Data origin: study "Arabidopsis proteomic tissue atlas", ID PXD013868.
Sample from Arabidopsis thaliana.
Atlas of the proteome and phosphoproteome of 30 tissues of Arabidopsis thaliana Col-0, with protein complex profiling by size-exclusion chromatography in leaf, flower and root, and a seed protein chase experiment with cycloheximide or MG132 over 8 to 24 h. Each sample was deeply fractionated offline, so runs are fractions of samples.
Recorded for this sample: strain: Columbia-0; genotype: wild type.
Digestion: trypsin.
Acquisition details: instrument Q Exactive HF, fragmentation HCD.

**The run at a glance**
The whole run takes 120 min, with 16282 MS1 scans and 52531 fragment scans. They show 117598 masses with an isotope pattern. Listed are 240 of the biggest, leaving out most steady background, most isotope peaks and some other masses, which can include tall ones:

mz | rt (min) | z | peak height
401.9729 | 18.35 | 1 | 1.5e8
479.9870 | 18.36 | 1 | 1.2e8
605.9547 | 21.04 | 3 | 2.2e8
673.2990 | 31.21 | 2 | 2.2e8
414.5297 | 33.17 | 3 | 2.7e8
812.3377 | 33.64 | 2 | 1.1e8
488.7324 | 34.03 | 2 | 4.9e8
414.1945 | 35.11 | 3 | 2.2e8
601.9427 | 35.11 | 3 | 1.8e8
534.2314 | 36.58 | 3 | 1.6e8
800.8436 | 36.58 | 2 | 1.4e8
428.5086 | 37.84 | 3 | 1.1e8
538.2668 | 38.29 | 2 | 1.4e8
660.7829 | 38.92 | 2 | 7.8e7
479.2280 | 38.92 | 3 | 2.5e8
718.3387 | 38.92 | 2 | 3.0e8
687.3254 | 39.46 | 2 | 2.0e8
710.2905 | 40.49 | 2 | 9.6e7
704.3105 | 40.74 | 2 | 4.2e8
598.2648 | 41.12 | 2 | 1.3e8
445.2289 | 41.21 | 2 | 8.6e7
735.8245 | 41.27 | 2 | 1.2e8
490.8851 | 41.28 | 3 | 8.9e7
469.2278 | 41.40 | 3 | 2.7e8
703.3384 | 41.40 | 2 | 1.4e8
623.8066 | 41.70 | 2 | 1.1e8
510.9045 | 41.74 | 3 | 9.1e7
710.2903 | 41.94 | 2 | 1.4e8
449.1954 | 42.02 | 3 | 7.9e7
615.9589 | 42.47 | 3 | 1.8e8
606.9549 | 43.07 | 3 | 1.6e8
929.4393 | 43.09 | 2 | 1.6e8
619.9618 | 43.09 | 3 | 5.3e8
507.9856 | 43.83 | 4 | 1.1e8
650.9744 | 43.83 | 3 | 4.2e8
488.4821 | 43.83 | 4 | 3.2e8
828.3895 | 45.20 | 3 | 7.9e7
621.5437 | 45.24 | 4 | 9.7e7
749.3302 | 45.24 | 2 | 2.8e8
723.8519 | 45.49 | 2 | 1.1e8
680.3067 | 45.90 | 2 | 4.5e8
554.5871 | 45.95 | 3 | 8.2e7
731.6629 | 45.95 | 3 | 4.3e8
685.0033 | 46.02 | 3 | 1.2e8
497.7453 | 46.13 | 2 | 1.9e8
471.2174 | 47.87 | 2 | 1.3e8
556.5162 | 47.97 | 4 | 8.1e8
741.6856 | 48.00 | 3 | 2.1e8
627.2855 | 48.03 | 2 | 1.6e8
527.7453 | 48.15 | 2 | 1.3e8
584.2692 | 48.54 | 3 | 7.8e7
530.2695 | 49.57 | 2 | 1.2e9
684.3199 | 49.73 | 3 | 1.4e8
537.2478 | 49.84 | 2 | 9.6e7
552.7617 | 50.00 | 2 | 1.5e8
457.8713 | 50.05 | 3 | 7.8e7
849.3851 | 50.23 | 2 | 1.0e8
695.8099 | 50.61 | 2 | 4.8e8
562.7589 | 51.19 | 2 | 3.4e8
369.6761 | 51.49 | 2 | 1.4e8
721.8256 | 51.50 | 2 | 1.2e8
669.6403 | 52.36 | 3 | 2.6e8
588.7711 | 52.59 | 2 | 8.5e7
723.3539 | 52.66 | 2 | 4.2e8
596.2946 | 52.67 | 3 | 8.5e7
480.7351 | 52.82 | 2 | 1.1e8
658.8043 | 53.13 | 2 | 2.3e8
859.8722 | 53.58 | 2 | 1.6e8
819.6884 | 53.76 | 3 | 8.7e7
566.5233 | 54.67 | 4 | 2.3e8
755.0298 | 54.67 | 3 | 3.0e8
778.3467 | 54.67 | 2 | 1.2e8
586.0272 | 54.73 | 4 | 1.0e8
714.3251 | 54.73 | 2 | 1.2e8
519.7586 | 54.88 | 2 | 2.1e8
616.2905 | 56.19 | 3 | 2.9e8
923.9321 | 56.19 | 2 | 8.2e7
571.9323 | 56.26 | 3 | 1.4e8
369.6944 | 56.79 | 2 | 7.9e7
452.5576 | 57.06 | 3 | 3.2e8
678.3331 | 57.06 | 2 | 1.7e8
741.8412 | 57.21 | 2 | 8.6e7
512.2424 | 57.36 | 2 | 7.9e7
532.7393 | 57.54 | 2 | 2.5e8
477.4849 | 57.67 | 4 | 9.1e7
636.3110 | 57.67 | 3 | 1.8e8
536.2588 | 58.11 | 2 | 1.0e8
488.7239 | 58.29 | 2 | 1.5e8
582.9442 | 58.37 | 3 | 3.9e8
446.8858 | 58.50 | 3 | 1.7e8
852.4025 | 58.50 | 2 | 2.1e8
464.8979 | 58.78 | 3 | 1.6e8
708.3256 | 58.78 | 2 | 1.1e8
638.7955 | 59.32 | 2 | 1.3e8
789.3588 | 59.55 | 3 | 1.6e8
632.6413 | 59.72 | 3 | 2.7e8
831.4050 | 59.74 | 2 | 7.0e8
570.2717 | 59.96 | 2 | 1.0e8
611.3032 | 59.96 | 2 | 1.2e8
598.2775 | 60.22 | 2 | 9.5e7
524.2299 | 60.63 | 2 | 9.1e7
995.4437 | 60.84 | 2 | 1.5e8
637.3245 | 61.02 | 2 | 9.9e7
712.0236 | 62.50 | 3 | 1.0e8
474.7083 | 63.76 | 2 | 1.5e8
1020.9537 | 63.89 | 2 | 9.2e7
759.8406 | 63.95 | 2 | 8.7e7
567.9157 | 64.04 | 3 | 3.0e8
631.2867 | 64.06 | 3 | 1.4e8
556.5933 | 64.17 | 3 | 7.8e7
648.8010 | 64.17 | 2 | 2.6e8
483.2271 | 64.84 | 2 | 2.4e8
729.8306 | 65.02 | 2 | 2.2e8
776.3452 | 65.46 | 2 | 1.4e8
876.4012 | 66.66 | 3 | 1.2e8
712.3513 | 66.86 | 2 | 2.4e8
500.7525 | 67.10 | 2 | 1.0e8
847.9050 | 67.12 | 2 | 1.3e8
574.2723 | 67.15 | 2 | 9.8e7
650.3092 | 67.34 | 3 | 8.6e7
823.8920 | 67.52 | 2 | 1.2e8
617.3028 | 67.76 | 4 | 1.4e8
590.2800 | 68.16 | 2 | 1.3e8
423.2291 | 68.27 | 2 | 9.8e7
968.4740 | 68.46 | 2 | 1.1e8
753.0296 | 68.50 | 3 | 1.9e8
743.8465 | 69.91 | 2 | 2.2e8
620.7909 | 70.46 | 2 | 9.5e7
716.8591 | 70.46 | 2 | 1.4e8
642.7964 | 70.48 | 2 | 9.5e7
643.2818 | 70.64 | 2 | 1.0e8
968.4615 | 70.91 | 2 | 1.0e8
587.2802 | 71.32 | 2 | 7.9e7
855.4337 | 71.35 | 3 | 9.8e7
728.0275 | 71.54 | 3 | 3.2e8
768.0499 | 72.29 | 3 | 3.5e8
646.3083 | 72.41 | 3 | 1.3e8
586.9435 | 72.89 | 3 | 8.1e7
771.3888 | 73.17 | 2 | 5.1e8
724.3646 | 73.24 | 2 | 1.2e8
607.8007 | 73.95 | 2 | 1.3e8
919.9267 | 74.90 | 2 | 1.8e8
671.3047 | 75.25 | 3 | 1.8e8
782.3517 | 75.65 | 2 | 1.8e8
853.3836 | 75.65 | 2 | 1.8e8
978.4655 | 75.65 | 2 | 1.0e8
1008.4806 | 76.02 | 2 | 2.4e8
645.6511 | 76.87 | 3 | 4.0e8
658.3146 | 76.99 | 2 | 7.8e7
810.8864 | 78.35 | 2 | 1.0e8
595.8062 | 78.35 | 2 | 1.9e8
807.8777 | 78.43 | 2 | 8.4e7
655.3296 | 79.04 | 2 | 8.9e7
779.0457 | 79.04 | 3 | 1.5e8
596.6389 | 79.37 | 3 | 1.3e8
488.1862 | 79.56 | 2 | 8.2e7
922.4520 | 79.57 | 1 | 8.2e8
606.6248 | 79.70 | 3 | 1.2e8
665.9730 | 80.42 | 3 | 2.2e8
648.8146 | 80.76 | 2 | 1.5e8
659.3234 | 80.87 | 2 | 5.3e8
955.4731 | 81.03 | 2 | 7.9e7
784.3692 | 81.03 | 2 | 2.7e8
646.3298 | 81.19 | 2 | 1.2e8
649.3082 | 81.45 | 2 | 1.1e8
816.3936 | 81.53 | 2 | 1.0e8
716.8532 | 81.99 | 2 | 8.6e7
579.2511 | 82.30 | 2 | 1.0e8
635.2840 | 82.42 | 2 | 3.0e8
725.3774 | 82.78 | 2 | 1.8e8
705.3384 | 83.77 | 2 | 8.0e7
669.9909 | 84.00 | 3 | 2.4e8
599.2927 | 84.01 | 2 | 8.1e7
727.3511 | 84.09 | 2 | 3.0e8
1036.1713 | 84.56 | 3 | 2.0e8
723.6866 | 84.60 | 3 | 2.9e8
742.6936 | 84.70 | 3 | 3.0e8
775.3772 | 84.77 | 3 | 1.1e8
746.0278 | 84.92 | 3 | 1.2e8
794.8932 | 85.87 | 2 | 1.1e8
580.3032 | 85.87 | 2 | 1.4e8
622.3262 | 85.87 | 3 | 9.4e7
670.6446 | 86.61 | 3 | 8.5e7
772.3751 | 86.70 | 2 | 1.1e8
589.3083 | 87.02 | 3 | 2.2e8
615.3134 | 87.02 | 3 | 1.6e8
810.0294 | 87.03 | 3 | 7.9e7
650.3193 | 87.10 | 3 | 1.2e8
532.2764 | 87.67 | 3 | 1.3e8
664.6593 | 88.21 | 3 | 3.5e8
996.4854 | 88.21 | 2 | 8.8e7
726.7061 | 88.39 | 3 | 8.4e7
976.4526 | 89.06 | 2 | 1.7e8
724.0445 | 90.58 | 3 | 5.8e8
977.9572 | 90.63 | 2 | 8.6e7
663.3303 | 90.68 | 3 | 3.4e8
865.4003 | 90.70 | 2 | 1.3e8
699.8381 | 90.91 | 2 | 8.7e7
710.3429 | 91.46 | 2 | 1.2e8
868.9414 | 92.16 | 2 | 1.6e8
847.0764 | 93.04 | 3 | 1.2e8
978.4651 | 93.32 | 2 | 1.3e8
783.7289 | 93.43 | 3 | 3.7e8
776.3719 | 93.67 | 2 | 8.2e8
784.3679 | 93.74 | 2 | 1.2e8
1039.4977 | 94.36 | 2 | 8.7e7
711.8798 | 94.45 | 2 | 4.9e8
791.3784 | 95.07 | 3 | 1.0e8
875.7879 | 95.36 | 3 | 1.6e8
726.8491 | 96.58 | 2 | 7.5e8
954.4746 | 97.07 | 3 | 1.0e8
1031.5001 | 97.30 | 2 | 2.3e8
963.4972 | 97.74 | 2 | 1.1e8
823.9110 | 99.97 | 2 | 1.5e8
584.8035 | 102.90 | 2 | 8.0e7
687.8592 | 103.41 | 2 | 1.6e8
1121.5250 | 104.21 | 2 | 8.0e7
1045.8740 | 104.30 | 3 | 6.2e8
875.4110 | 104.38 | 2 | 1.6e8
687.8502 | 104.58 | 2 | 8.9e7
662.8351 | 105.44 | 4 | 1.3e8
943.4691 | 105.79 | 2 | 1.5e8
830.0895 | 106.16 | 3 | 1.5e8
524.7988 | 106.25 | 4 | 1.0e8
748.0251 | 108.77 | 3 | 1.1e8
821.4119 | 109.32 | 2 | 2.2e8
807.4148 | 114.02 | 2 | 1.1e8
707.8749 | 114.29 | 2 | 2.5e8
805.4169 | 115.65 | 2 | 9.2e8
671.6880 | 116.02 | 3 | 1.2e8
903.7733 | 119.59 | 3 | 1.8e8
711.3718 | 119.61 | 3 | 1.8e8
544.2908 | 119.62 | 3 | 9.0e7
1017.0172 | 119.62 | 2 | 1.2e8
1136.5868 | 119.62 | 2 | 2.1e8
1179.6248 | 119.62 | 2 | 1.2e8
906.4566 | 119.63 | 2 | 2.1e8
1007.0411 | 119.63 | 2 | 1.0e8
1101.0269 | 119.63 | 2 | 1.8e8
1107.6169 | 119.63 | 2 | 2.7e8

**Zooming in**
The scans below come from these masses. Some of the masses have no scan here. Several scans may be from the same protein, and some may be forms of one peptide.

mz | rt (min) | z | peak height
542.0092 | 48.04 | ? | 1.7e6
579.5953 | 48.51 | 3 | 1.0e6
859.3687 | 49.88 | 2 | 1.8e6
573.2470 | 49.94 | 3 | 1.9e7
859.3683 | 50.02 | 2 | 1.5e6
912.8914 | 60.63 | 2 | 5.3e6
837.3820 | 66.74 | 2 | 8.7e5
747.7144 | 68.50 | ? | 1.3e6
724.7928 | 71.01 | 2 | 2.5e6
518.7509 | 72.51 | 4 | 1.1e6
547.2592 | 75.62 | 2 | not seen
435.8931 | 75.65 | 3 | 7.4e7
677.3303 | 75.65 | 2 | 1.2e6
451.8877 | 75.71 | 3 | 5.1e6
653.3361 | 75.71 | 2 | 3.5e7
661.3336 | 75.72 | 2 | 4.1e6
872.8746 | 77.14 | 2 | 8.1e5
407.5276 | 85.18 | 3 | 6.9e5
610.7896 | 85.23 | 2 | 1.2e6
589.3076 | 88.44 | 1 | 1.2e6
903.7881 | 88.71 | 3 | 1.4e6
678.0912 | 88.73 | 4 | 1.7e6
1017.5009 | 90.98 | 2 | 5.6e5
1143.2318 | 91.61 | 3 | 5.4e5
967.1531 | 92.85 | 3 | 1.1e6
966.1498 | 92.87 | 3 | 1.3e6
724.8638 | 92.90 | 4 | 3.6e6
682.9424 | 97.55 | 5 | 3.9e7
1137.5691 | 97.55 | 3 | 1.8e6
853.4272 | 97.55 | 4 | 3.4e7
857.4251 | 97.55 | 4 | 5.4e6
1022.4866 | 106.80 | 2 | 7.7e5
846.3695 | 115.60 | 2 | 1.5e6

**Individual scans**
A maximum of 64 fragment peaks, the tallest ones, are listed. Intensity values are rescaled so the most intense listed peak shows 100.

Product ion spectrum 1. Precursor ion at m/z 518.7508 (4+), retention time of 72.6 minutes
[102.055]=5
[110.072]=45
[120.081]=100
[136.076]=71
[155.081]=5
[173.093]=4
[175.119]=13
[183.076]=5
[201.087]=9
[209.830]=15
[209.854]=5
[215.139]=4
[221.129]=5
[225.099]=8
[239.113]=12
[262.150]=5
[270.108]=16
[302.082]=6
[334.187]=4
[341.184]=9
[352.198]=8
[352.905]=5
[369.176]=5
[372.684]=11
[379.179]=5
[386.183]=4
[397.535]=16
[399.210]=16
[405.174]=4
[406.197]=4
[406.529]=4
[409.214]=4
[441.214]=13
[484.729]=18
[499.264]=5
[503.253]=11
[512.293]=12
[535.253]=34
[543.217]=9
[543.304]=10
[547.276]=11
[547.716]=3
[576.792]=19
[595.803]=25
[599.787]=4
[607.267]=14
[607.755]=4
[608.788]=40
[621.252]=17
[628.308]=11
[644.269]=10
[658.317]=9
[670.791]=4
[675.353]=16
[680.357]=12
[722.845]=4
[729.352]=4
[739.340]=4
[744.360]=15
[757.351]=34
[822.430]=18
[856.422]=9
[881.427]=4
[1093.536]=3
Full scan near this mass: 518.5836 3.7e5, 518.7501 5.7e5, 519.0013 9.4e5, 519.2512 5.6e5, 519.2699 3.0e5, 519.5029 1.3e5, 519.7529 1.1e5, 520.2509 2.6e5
Match: LTHFEEVFTSHHWM(ox)VR (confidence 99%)
Annotation:
102.06: imm. E
110.07: imm. H
120.08: imm. F
175.12: y_1
215.14: b_2
225.10: int. SH
239.11: int. TH
334.19: b_3-H2O
352.20: b_3
372.68: y_5²⁺
379.18: b_6²⁺
386.18: int. THF
406.20: y_9³⁺
406.53: y_9³⁺ isotope
409.21: y_6-CH4SO²⁺
441.21: y_6²⁺
484.73: y_7²⁺
499.26: b_4
503.25: y_8-CH4SO²⁺
535.25: y_8²⁺
543.22: int. HFEE
543.30: y_4-CH4SO
576.79: y_9-CH4SO²⁺
599.79: y_9-H2O²⁺
608.79: y_9²⁺
628.31: b_5
658.32: y_10²⁺
680.36: y_5-CH4SO
722.85: y_11²⁺
729.35: a_6
739.34: b_6-H2O
744.36: y_5
757.35: b_6
856.42: b_7
881.43: y_6

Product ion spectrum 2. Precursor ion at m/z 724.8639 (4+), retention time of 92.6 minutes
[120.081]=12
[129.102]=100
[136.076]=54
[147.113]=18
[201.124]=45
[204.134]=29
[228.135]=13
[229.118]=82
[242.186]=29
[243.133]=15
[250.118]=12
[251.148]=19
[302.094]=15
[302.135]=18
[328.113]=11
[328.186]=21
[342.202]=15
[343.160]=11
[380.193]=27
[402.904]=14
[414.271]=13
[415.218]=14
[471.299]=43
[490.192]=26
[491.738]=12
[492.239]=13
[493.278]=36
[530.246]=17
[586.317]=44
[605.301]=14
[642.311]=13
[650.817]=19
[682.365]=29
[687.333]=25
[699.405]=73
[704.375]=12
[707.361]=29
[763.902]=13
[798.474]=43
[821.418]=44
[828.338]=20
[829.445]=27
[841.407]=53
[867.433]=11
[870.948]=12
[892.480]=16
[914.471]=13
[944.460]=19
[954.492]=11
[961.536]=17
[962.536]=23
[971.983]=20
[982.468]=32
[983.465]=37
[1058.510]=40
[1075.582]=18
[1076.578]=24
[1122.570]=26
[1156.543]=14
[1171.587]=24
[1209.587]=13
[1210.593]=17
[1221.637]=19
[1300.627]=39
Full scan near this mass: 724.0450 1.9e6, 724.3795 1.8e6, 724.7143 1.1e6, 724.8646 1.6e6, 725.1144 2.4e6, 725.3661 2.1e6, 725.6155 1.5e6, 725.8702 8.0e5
Match: KIPDDGTGGLDSVDLIELNDFGNNHIK (confidence 99%)
Annotation:
120.08: imm. F
129.10: y_1-H2O
147.11: y_1
228.14: int. GGL
242.19: b_2
302.14: int. DSV
328.11: int. PDD
328.19: int. VDL
342.20: int. DLI
343.16: int. LND
415.22: y_7²⁺
642.31: y_11-NH3²⁺
650.82: y_11²⁺
682.37: y_6
707.36: y_12²⁺
763.90: y_13²⁺
821.42: y_14²⁺
841.41: b_9
870.95: y_15²⁺
914.47: y_16²⁺
944.46: y_8
954.49: b_10
971.98: y_17²⁺
1058.51: y_9
1156.54: b_12
1171.59: y_10
1300.63: y_11
Likely interfering peptide: IHELPGGYDINYVIDGPIGK/3 at m/z 724.04, with y_2 204.13, b_2 251.15, b_3 380.19, y_4 414.27, b_4 493.28, y_6 586.32, y_7 699.41, b_7 704.38, y_8 798.47, b_8 867.43, y_9 961.54, b_9 982.47, y_10 1075.58, b_11 1209.59

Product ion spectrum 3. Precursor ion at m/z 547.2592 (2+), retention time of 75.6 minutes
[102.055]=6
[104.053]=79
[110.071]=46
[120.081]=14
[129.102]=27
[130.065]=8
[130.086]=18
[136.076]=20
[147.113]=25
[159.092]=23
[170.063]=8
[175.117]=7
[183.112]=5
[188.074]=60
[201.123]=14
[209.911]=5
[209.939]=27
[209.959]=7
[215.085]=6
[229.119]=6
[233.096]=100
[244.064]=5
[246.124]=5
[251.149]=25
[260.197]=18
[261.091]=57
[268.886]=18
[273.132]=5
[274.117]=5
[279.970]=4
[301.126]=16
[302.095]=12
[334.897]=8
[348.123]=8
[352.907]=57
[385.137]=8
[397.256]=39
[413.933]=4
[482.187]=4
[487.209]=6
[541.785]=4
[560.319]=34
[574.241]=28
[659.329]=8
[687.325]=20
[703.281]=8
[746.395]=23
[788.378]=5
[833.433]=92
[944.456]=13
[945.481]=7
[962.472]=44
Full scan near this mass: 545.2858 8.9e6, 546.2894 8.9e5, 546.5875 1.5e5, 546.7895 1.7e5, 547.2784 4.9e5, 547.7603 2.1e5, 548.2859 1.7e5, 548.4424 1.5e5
Match: MESWYHLK (confidence 99%)
Annotation:
102.06: imm. E
104.05: imm. M
110.07: imm. H
129.10: y_1-H2O
130.09: y_1-NH3
136.08: imm. Y
147.11: y_1
159.09: imm. W
233.10: a_2
246.12: int. SW-CO
251.15: int. HL
260.20: y_2
261.09: b_2
274.12: int. SW
348.12: b_3
397.26: y_3
487.21: int. WYH
560.32: y_4
574.24: int. SWYH
746.40: y_5
833.43: y_6
944.46: y_7-H2O
962.47: y_7

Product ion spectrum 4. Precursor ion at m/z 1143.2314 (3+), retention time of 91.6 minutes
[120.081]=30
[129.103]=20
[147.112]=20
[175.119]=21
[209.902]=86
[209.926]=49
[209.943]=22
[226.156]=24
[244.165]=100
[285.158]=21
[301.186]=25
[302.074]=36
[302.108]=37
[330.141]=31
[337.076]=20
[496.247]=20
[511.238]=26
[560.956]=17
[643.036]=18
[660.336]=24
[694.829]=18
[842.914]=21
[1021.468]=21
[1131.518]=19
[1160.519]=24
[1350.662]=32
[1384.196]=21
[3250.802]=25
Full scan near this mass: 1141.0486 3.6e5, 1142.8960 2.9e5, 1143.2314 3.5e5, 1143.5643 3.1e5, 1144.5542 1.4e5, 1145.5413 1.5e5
Match: GINFDLPHVIEDAPSHPGIEHVGGDM(ox)FVSVPK via the M+1 peak (confidence 55%)
Annotation:
120.08: imm. F
129.10: y_1-H2O
147.11: y_1
226.16: y_2-H2O
244.17: y_2
285.16: b_3
660.34: b_6
842.91: y_16²⁺
1350.66: b_12
1384.20: y_26²⁺

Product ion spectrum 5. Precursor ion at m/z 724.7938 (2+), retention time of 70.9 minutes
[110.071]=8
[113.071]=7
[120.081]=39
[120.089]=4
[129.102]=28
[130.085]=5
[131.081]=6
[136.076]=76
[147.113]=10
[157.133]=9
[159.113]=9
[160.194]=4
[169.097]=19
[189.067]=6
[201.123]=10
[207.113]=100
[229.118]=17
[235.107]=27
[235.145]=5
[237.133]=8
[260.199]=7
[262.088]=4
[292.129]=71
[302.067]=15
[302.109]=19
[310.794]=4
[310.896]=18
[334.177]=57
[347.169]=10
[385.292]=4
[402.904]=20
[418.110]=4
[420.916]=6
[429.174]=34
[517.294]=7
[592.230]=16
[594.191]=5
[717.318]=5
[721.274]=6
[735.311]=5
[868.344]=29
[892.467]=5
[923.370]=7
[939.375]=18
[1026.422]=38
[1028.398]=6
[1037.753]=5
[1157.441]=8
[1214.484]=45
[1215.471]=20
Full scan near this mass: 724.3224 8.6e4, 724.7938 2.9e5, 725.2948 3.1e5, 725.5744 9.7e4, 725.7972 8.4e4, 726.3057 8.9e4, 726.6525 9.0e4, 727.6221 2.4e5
Match: AYGMSAFEYHGTD (confidence 99%)
Annotation:
110.07: imm. H
120.08: imm. F
136.08: imm. Y
189.07: int. GM
207.11: a_2
235.11: b_2
292.13: b_3
429.17: y_4
592.23: y_5
721.27: y_6
868.34: y_7
939.38: y_8
1026.42: y_9
1157.44: y_10
1214.48: b_11

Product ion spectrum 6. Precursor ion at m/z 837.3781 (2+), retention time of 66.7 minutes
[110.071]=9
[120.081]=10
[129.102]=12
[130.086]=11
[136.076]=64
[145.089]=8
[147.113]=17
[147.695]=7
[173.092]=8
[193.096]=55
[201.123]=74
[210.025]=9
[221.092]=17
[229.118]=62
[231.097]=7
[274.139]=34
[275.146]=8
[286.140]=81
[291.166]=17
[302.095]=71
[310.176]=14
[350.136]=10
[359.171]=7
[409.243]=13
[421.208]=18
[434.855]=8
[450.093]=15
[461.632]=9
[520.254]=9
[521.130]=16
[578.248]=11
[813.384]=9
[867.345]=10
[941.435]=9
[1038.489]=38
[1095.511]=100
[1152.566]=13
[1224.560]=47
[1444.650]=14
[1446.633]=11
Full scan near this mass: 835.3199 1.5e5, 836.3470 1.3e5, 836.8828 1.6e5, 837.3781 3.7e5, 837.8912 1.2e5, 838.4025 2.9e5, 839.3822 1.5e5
Match: DIGYEGPNGTMEYVK via the M+1 peak (confidence 98%)
Annotation:
129.10: y_1-H2O
130.09: y_1-NH3
136.08: imm. Y
147.11: y_1
193.10: int. GY-CO
201.12: a_2
221.09: int. GY
229.12: b_2
286.14: b_3
350.14: int. GYE
409.24: y_3
578.25: b_5
941.44: y_8
1038.49: y_9
1095.51: y_10
1224.56: y_11
1444.65: y_13

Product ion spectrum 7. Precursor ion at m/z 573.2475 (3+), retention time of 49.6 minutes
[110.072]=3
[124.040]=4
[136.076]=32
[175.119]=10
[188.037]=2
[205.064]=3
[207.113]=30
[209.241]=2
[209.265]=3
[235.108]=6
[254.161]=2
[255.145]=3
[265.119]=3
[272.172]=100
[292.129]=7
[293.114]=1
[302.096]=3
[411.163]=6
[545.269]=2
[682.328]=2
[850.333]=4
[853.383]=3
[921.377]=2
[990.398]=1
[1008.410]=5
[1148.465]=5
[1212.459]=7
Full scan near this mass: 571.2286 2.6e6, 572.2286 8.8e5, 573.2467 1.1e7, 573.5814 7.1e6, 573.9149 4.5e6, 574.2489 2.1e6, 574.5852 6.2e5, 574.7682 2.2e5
Match: AYGM(ox)SAFEYHGTDPR (confidence 90%)
Annotation:
110.07: imm. H
136.08: imm. Y
175.12: y_1
205.06: int. GM(ox)
207.11: a_2
235.11: b_2
254.16: y_2-H2O
255.15: y_2-NH3
265.12: int. EY-CO
272.17: y_2
292.13: b_3
293.11: int. EY
411.16: int. HGTD
545.27: y_5
682.33: y_6

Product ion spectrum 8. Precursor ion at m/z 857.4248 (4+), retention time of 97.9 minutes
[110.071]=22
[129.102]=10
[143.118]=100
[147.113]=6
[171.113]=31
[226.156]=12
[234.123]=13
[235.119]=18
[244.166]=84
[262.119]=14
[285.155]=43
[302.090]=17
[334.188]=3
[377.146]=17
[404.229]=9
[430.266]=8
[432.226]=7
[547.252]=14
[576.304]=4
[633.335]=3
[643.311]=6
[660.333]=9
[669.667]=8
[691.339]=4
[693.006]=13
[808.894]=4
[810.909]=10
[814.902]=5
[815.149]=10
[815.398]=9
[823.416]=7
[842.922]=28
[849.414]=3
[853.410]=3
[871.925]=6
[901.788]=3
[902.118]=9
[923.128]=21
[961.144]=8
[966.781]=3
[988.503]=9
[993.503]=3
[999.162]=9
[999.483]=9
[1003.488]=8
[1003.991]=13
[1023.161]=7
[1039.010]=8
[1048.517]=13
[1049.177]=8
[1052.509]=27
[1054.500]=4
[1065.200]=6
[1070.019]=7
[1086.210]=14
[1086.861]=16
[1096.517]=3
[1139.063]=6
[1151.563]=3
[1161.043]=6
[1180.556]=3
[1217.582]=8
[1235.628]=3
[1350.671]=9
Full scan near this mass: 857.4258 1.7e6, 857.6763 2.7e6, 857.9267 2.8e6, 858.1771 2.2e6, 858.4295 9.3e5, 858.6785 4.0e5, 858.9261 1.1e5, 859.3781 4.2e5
Match: GINFDLPHVIEDAPSHPGIEHVGGDM(ox)FVSVPK (confidence 99%)
Annotation:
110.07: imm. H
129.10: y_1-H2O
143.12: a_2
147.11: y_1
171.11: b_2
226.16: y_2-H2O
234.12: int. NF-CO
235.12: int. PH
244.17: y_2
262.12: int. NF
285.16: b_3
334.19: int. PHV
377.15: int. NFD
404.23: a_4
430.27: y_4
432.23: b_4
547.25: b_5
633.34: int. PGIEHV
643.31: b_6-NH3
660.33: b_6
691.34: int. PHVIED
693.01: y_20³⁺
814.90: y_30⁴⁺
815.15: y_30⁴⁺ isotope
815.40: y_30⁴⁺ 2nd isotope
842.92: y_16²⁺
871.93: b_16²⁺
923.13: y_26³⁺
966.78: b_27³⁺
988.50: y_10-CH4SO
993.50: b_9
999.16: y_28³⁺
1003.49: y_19²⁺
1003.99: y_19²⁺ isotope
1039.01: y_20²⁺
1052.51: y_10
1070.02: b_20²⁺
1086.21: y_30³⁺
1096.52: y_21²⁺
1151.56: y_11
1161.04: y_22²⁺
1217.58: y_23²⁺
1235.63: b_11
1350.67: b_12

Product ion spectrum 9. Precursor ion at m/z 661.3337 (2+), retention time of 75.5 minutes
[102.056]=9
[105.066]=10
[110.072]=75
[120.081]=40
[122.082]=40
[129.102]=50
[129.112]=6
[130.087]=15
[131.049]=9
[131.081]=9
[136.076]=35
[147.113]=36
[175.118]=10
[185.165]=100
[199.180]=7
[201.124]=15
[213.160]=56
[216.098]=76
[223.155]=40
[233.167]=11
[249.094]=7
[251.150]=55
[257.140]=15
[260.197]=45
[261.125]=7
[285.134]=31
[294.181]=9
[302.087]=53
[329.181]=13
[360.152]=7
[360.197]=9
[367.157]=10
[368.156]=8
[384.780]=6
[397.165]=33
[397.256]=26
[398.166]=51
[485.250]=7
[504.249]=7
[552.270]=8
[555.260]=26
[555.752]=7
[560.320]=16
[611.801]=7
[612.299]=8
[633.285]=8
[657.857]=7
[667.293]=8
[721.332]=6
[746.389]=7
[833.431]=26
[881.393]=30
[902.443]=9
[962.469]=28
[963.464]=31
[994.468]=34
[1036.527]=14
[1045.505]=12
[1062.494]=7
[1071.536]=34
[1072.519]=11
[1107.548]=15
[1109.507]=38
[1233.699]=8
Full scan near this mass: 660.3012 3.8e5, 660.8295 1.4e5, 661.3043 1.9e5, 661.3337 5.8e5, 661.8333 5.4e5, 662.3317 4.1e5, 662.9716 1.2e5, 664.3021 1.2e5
Relative to scan 3, the neutral mass is about 228.15 Da heavier. Shared peaks include that scan's y_1, y_2, y_3, y_4, y_6 and y_7.
Match: VLM(ox)ESWYHLK (confidence 99%)
Annotation:
102.06: imm. E
110.07: imm. H
129.10: y_1-H2O
130.09: y_1-NH3
136.08: imm. Y
147.11: y_1
185.17: a_2
213.16: b_2
260.20: y_2
360.20: b_3
397.26: y_3
555.26: y_8²⁺
560.32: y_4
611.80: y_9²⁺
612.30: y_9²⁺ isotope
833.43: y_6
962.47: y_7
963.46: y_7 isotope
1045.51: y_8-CH4SO
1109.51: y_8
Likely interfering peptide: SQIIDVDFEEK/2 at m/z 661.83, with b_2 216.10, b_3 329.18, y_4 552.27, y_5 667.29, y_7 881.39, y_8 994.47

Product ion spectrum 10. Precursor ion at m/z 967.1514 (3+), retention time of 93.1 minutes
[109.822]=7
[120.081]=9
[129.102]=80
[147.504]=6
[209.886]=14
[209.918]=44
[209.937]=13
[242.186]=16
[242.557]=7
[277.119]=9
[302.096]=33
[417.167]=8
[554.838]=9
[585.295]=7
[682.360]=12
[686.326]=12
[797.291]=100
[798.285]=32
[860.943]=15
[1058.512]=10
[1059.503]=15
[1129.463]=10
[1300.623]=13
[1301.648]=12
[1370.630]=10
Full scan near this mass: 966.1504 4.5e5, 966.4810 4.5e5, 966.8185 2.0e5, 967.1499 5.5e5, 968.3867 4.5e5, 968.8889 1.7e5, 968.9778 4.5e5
Match: KIPDDGTGGLDSVDLIELNDFGNNHIK via the M+3 peak (confidence 60%)
Annotation:
120.08: imm. F
129.10: y_1-H2O
242.19: b_2
682.36: y_6
1058.51: y_9
1300.62: y_11
1370.63: b_14

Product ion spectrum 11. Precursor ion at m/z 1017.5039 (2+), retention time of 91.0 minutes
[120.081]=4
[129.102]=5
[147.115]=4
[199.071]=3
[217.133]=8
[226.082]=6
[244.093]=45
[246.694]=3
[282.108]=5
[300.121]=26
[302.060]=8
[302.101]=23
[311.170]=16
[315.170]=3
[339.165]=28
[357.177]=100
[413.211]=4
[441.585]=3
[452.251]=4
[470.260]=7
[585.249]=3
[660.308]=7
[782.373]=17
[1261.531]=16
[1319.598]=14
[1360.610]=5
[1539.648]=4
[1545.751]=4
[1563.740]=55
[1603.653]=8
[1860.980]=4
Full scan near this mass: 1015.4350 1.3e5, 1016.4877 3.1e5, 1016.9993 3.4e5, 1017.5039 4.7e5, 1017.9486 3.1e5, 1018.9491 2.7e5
Match: ENLIPFPSEFKYEYEK via the M+1 peak (confidence 90%)
Annotation:
120.08: imm. F
129.10: y_1-H2O
147.12: y_1
226.08: b_2-H2O
244.09: b_2
339.17: b_3-H2O
357.18: b_3
452.25: b_4-H2O
470.26: b_4
660.31: y_10²⁺
782.37: y_12²⁺
1319.60: y_10
1563.74: y_12

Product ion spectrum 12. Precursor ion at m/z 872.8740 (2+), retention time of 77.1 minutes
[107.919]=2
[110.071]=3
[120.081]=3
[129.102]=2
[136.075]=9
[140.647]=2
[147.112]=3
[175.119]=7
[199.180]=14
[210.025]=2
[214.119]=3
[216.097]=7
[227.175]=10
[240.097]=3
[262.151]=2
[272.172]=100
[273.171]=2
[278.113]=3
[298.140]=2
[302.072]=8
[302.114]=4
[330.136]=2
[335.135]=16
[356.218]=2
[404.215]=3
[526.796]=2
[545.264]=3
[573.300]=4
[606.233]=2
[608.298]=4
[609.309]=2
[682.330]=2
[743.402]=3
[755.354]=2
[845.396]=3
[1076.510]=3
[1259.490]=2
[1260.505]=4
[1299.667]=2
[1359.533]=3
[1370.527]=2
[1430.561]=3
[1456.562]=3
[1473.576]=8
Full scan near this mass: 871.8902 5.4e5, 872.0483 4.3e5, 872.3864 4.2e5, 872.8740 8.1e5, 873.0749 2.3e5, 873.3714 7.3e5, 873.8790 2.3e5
Relative to scan 7, this peptide measures about 27.01 Da heavier. Recurring here: that scan's y_1, y_2, y_5 and y_6.
Match: (carb)-AYGMSAFEYHGTDPR (confidence 90%)
Annotation:
110.07: imm. H
120.08: imm. F
136.08: imm. Y
175.12: y_1
272.17: y_2
278.11: b_2
335.14: b_3
545.26: y_5
606.23: b_6-H2O
682.33: y_6
845.40: y_7
1473.58: b_13

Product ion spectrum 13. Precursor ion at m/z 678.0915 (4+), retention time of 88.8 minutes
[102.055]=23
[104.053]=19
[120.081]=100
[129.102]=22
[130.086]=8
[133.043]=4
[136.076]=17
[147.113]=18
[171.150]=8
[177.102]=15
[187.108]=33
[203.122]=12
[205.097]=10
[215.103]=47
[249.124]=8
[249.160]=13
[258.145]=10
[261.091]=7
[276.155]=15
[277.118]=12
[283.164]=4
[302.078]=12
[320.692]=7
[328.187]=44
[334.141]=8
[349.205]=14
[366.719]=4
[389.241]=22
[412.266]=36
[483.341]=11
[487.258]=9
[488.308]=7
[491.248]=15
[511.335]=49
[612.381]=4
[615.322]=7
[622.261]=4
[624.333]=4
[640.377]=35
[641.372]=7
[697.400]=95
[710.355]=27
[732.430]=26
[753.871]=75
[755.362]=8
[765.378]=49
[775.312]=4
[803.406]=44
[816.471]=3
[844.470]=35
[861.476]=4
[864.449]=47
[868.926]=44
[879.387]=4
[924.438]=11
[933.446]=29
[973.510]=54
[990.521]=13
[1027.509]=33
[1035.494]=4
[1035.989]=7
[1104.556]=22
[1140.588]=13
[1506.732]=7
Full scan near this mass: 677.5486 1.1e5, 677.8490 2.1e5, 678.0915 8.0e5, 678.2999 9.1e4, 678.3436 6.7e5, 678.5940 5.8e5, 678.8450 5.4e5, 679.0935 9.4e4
Match: RLAAVEGFEMVSGDEKEEPFVLEK (confidence 99%)
Annotation:
102.06: imm. E
104.05: imm. M
120.08: imm. F
129.10: y_1-H2O
130.09: y_1-NH3
147.11: y_1
177.10: int. GF-CO
187.11: int. VS
205.10: int. GF
249.12: int. FE-CO
258.15: y_2-H2O
261.09: int. EM
276.16: y_2
277.12: int. FE
320.69: b_6²⁺
334.14: int. EGF
349.21: b_7²⁺
366.72: y_6²⁺
389.24: y_3
412.27: b_4
483.34: a_5
487.26: b_9²⁺
488.31: y_4
511.34: b_5
612.38: a_6
615.32: y_10-H2O²⁺
624.33: y_10²⁺
640.38: b_6
697.40: b_7
710.36: y_12²⁺
732.43: y_6
753.87: y_13²⁺
803.41: y_14²⁺
816.47: a_8
844.47: b_8
861.48: y_7
868.93: y_15²⁺
924.44: y_16-H2O²⁺
933.45: y_16²⁺
973.51: b_9
990.52: y_8
1035.49: y_18²⁺
1035.99: y_18²⁺ isotope
1104.56: b_10
1506.73: y_13
Likely interfering peptide: DVLYVGFDEGIK/2 at m/z 677.85, with b_2 215.10, b_3 328.19, b_4 491.25, y_7 765.38, y_8 864.45, y_9 1027.51, y_10 1140.59

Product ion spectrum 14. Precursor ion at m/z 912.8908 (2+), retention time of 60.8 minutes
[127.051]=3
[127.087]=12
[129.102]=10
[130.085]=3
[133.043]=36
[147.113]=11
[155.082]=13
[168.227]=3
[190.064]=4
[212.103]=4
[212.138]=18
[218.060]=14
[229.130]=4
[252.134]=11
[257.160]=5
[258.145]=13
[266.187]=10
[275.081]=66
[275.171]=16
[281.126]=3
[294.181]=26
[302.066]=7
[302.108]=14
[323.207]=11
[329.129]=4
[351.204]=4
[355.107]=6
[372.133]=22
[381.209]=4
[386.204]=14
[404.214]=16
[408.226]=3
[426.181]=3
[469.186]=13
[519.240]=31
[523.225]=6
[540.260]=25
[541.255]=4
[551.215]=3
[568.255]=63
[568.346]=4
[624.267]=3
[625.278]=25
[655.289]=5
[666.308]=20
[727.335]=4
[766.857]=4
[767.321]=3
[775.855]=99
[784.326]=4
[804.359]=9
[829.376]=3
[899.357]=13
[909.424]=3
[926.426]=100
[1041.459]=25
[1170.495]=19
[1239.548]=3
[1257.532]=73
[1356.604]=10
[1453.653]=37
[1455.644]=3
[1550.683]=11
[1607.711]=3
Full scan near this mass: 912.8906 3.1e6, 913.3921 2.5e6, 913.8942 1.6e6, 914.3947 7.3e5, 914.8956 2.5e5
Match: C(cam)GGPPVSEDPYFDEQK (confidence 99%)
Annotation:
127.09: int. GP-CO
129.10: y_1-H2O
130.09: y_1-NH3
133.04: a_1
147.11: y_1
155.08: int. GP
190.06: a_2
212.10: int. GGP
218.06: b_2
252.13: int. GPP
257.16: y_2-H2O
258.15: y_2-NH3
275.08: b_3
275.17: y_2
294.18: int. PPV
351.20: int. GPPV
372.13: b_4
386.20: y_3-H2O
404.21: y_3
469.19: b_5
519.24: y_4
540.26: a_6
568.26: b_6
655.29: b_7
666.31: y_5
727.34: y_12²⁺
766.86: y_13-H2O²⁺
775.86: y_13²⁺
784.33: b_8
804.36: y_14²⁺
829.38: y_6
899.36: b_9
926.43: y_7
1041.46: y_8
1170.50: y_9
1257.53: y_10
1356.60: y_11
1453.65: y_12
1550.68: y_13
1607.71: y_14

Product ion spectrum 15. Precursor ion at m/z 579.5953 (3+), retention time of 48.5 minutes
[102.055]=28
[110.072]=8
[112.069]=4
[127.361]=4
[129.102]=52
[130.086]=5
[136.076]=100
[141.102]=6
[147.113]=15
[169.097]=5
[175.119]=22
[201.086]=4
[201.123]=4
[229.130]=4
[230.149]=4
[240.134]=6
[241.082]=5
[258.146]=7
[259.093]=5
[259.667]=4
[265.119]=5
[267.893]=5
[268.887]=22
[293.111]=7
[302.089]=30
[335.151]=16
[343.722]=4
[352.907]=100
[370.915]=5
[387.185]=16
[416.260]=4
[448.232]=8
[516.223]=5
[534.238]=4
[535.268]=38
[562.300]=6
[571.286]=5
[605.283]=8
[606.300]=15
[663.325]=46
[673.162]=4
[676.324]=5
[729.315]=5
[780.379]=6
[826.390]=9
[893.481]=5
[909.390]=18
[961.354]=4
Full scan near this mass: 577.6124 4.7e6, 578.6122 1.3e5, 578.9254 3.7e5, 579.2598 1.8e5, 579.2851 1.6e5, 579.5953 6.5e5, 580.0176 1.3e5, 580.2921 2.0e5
Match: TKEEYEEYGASIC(cam)R via the M+2 peak (confidence 99%)
Annotation:
102.06: imm. E
136.08: imm. Y
175.12: y_1
230.15: b_2
335.15: y_2
387.19: int. KEE
448.23: y_3
535.27: y_4
606.30: y_5
663.33: y_6
826.39: y_7
909.39: b_7

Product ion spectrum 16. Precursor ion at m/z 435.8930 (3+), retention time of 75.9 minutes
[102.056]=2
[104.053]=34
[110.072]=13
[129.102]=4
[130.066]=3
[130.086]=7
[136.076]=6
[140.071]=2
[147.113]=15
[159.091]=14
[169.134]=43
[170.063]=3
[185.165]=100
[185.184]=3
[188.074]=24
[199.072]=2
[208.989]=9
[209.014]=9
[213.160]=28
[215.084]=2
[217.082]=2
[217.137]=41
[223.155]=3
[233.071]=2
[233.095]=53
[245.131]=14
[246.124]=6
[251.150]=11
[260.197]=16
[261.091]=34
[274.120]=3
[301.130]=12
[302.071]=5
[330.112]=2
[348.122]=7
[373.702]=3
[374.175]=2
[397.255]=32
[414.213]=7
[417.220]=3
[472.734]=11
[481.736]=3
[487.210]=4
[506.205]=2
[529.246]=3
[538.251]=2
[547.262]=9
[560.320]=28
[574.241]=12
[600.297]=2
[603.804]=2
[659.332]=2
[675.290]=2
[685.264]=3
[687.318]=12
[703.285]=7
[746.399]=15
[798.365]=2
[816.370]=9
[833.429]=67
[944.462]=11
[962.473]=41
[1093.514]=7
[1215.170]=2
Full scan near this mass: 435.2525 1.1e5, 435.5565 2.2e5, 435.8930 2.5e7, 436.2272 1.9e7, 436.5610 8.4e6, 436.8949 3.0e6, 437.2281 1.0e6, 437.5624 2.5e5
Compared with scan 9, the neutral mass is about 16.00 Da lighter. The peaks in common include scan 9's b_2, y_1, y_2, y_3, y_4, y_6 and y_7. Moved by the same mass, divided by the ion's charge: scan 9's y_8 to 1093.51, y_8²⁺ to 547.26, y_9²⁺ to 603.80.
Match: VLMESWYHLK (confidence 99%)
Annotation:
102.06: imm. E
104.05: imm. M
110.07: imm. H
129.10: y_1-H2O
130.09: y_1-NH3
136.08: imm. Y
147.11: y_1
159.09: imm. W
185.17: a_2
199.07: int. ES-H2O
213.16: b_2
217.08: int. ES
217.14: int. LM-CO
223.16: int. HL-CO
233.10: int. ME-CO
245.13: int. LM
246.12: int. SW-CO
251.15: int. HL
260.20: y_2
261.09: int. ME
274.12: int. SW
301.13: int. YH
330.11: int. MES-H2O
348.12: int. MES
373.70: y_5²⁺
374.18: int. LME
397.26: y_3
414.21: int. YHL
417.22: y_6²⁺
472.73: y_7-H2O²⁺
481.74: y_7²⁺
487.21: int. WYH
538.25: y_8-H2O²⁺
547.26: y_8²⁺
560.32: y_4
574.24: int. SWYH
600.30: int. WYHL
603.80: y_9²⁺
746.40: y_5
833.43: y_6
944.46: y_7-H2O
962.47: y_7
1093.51: y_8

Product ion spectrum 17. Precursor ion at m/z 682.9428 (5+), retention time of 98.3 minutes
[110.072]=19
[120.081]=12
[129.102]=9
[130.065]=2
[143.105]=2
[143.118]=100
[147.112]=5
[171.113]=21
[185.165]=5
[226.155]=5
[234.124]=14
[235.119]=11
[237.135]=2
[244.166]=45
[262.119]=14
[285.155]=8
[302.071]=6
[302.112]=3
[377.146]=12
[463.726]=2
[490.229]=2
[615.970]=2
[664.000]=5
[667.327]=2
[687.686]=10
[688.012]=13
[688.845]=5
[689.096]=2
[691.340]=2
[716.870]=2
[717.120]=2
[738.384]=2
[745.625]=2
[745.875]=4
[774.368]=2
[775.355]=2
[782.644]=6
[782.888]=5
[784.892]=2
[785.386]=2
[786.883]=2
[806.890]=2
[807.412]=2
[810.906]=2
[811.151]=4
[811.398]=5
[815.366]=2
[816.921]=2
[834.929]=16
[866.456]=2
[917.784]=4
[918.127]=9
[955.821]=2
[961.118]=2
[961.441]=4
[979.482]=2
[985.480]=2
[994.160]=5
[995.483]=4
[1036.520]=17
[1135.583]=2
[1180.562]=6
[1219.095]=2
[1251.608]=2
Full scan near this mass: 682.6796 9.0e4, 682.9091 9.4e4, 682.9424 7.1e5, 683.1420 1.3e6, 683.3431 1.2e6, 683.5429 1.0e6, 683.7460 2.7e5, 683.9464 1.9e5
Against scan 8, the neutral mass is about 15.99 Da lighter. Recurring here: that scan's b_2, b_3, y_1 and y_2. Shifted by that mass, divided by the ion's charge: scan 8's b_27³⁺ to 961.44, y_10 to 1036.52, y_11 to 1135.58, y_16²⁺ to 834.93, y_19²⁺ to 995.48.
Match: GINFDLPHVIEDAPSHPGIEHVGGDMFVSVPK (confidence 90%)
Annotation:
110.07: imm. H
120.08: imm. F
129.10: y_1-H2O
143.12: a_2
147.11: y_1
171.11: b_2
226.16: y_2-H2O
234.12: int. NF-CO
235.12: int. PH
237.14: int. HV
244.17: y_2
262.12: int. NF
285.16: b_3
377.15: int. NFD
490.23: int. INFD
664.00: y_19³⁺
667.33: b_12-NH3²⁺
687.69: y_20³⁺
691.34: int. PHVIED
811.40: b_23³⁺
834.93: y_16²⁺
917.78: y_26³⁺
918.13: y_26³⁺ isotope
961.44: b_27³⁺
979.48: y_9
995.48: y_19²⁺
1036.52: y_10
1135.58: y_11

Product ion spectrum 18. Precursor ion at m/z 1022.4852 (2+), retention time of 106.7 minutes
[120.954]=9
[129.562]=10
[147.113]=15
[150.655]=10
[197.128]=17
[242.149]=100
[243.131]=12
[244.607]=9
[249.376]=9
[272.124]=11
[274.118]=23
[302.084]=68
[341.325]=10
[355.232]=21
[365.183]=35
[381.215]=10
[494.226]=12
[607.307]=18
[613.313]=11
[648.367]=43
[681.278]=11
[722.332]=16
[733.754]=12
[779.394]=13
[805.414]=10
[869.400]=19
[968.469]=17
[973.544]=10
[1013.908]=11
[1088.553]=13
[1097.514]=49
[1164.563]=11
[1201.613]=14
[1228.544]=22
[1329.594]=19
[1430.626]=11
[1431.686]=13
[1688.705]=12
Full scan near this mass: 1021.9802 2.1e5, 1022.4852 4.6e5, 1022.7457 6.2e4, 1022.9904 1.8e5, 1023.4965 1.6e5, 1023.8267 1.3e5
Match: AAVLEETTMEVFDLEAM(ox)K via the M+1 peak (confidence 99%)
Annotation:
147.11: y_1
242.15: b_3
243.13: int. LE
355.23: b_4
365.18: y_3
494.23: y_4
607.31: y_5
613.31: b_6
722.33: y_6
869.40: y_7
968.47: y_8
1097.51: y_9
1228.54: y_10
1329.59: y_11
1430.63: y_12
1688.71: y_14

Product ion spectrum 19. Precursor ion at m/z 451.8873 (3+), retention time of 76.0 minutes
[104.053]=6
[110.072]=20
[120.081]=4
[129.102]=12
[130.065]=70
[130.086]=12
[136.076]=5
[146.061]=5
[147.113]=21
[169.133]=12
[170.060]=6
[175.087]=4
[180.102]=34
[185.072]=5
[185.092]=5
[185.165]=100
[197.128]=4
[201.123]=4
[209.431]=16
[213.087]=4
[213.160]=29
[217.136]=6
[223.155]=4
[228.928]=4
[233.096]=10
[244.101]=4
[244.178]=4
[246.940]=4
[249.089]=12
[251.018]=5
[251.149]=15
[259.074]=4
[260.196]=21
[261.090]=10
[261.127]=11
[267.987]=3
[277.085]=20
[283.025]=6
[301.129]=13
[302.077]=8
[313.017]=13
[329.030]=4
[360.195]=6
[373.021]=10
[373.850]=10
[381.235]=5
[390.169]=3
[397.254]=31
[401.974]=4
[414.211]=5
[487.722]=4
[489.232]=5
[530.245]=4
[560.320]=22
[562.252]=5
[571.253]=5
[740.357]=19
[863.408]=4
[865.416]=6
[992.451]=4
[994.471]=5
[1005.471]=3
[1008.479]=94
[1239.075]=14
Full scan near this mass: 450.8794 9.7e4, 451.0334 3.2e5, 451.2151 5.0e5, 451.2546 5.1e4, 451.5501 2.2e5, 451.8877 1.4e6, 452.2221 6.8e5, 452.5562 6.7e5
Relative to scan 9, this peptide measures about 31.99 Da heavier. Recurring here: that scan's b_2, b_3, y_1, y_2, y_3 and y_4. Moved by the same mass, divided by the ion's charge: that scan's y_6 to 865.42, y_7 to 994.47, y_8²⁺ to 571.25.
Match: VLM(ox)ESW(diox)YHLK (confidence 90%)
Annotation:
104.05: imm. M
110.07: imm. H
129.10: y_1-H2O
130.09: y_1-NH3
136.08: imm. Y
147.11: y_1
185.17: a_2
213.16: b_2
260.20: y_2
360.20: b_3
390.17: int. LM(ox)E
397.25: y_3
414.21: int. YHL
489.23: b_4
560.32: y_4
562.25: y_8-H2O²⁺
571.25: y_8²⁺
865.42: y_6
994.47: y_7

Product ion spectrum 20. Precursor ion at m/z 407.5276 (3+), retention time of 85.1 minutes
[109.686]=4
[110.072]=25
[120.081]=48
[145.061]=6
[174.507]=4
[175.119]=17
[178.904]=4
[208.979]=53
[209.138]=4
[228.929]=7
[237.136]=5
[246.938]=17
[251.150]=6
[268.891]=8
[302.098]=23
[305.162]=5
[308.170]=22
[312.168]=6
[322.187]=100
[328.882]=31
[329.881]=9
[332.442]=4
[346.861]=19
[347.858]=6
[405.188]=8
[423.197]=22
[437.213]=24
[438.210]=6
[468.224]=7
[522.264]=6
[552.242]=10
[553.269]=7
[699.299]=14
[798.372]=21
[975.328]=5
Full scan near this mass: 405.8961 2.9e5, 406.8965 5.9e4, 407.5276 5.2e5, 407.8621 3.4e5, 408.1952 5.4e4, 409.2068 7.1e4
Match: DGLHVFDDFR (confidence 99%)
Annotation:
110.07: imm. H
120.08: imm. F
145.06: a_2
175.12: y_1
209.14: int. HV-CO
237.14: int. HV
251.15: int. LH
305.16: y_2-NH3
308.17: int. GLH
322.19: y_2
405.19: b_4-H2O
423.20: b_4
437.21: y_3
468.22: y_7²⁺
522.26: b_5
552.24: y_4
553.27: y_9²⁺
699.30: y_5
798.37: y_6

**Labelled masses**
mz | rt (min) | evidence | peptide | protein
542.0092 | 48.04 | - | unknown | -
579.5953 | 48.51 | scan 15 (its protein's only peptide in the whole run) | TKEEYEEYGASIC(cam)R via the M+2 peak | ARP3 (rests on one peptide)
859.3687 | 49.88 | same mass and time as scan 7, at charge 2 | AYGM(ox)SAFEYHGTDPR | OMT1
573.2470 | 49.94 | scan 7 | AYGM(ox)SAFEYHGTDPR | OMT1
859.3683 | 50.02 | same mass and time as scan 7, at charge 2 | AYGM(ox)SAFEYHGTDPR | OMT1
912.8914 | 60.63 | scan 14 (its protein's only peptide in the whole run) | C(cam)GGPPVSEDPYFDEQK | HDG11 (rests on one peptide)
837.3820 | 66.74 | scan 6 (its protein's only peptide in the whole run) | DIGYEGPNGTMEYVK via the M+1 peak | soluble epoxide hydrolase (A0A7G2ERS0) (rests on one peptide)
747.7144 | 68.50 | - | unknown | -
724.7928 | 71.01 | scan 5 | AYGMSAFEYHGTD | OMT1
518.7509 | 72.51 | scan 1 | LTHFEEVFTSHHWM(ox)VR | STT3A
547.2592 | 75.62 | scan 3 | MESWYHLK | OMT1
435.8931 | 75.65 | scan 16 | VLMESWYHLK | OMT1
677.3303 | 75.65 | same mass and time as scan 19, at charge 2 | VLM(ox)ESW(diox)YHLK | OMT1
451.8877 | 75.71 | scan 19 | VLM(ox)ESW(diox)YHLK | OMT1
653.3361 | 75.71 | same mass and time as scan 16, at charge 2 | VLMESWYHLK | OMT1
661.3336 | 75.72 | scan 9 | VLM(ox)ESWYHLK | OMT1
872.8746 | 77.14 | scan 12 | (carb)-AYGMSAFEYHGTDPR | OMT1
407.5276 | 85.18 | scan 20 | DGLHVFDDFR | STT3A
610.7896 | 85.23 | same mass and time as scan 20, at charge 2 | DGLHVFDDFR | STT3A
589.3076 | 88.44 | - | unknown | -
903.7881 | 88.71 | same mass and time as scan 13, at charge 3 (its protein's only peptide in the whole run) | RLAAVEGFEMVSGDEKEEPFVLEK | IMP1B (rests on one peptide)
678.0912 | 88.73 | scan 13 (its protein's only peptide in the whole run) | RLAAVEGFEMVSGDEKEEPFVLEK | IMP1B (rests on one peptide)
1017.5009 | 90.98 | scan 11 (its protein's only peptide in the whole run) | ENLIPFPSEFKYEYEK via the M+1 peak | FRS12 (rests on one peptide)
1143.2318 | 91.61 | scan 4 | GINFDLPHVIEDAPSHPGIEHVGGDM(ox)FVSVPK via the M+1 peak (uncertain) | OMT1, if the peptide is right
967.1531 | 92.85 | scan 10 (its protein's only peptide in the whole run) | KIPDDGTGGLDSVDLIELNDFGNNHIK via the M+3 peak (uncertain) | FRS12, if the peptide is right (rests on one peptide)
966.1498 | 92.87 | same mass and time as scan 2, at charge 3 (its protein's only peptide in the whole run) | KIPDDGTGGLDSVDLIELNDFGNNHIK | FRS12 (rests on one peptide)
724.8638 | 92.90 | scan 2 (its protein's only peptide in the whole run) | KIPDDGTGGLDSVDLIELNDFGNNHIK | FRS12 (rests on one peptide)
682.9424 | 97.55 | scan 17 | GINFDLPHVIEDAPSHPGIEHVGGDMFVSVPK | OMT1
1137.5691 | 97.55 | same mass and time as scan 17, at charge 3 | GINFDLPHVIEDAPSHPGIEHVGGDMFVSVPK | OMT1
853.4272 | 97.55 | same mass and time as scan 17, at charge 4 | GINFDLPHVIEDAPSHPGIEHVGGDMFVSVPK | OMT1
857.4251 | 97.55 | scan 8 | GINFDLPHVIEDAPSHPGIEHVGGDM(ox)FVSVPK | OMT1
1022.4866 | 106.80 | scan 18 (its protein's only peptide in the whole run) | AAVLEETTMEVFDLEAM(ox)K via the M+1 peak | TMKL1 (rests on one peptide)
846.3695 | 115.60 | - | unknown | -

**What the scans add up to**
- Scans 1 and 20: 2 peptides of Dolichyl-diphosphooligosaccharide--protein glycosyltransferase subunit STT3A (STT3A, Q93ZY3). These scans cover residues 557-566 and 727-742 of its 779 residues.
- Scans 2 and 11: 2 peptides of Protein FAR1-RELATED SEQUENCE 12 (FRS12, Q3E7I5). These scans cover residues 311-337 and 496-511 of its 788 residues. Scan 10 may belong here too.
- Scans 3, 5, 7, 8, 9, 12, 16, 17 and 19: 5 peptides of Flavone 3'-O-methyltransferase 1 (OMT1, Q9FK25). These scans cover residues 133-142, 155-169 and 225-256 of its 363 residues. Scan 4 may belong here too.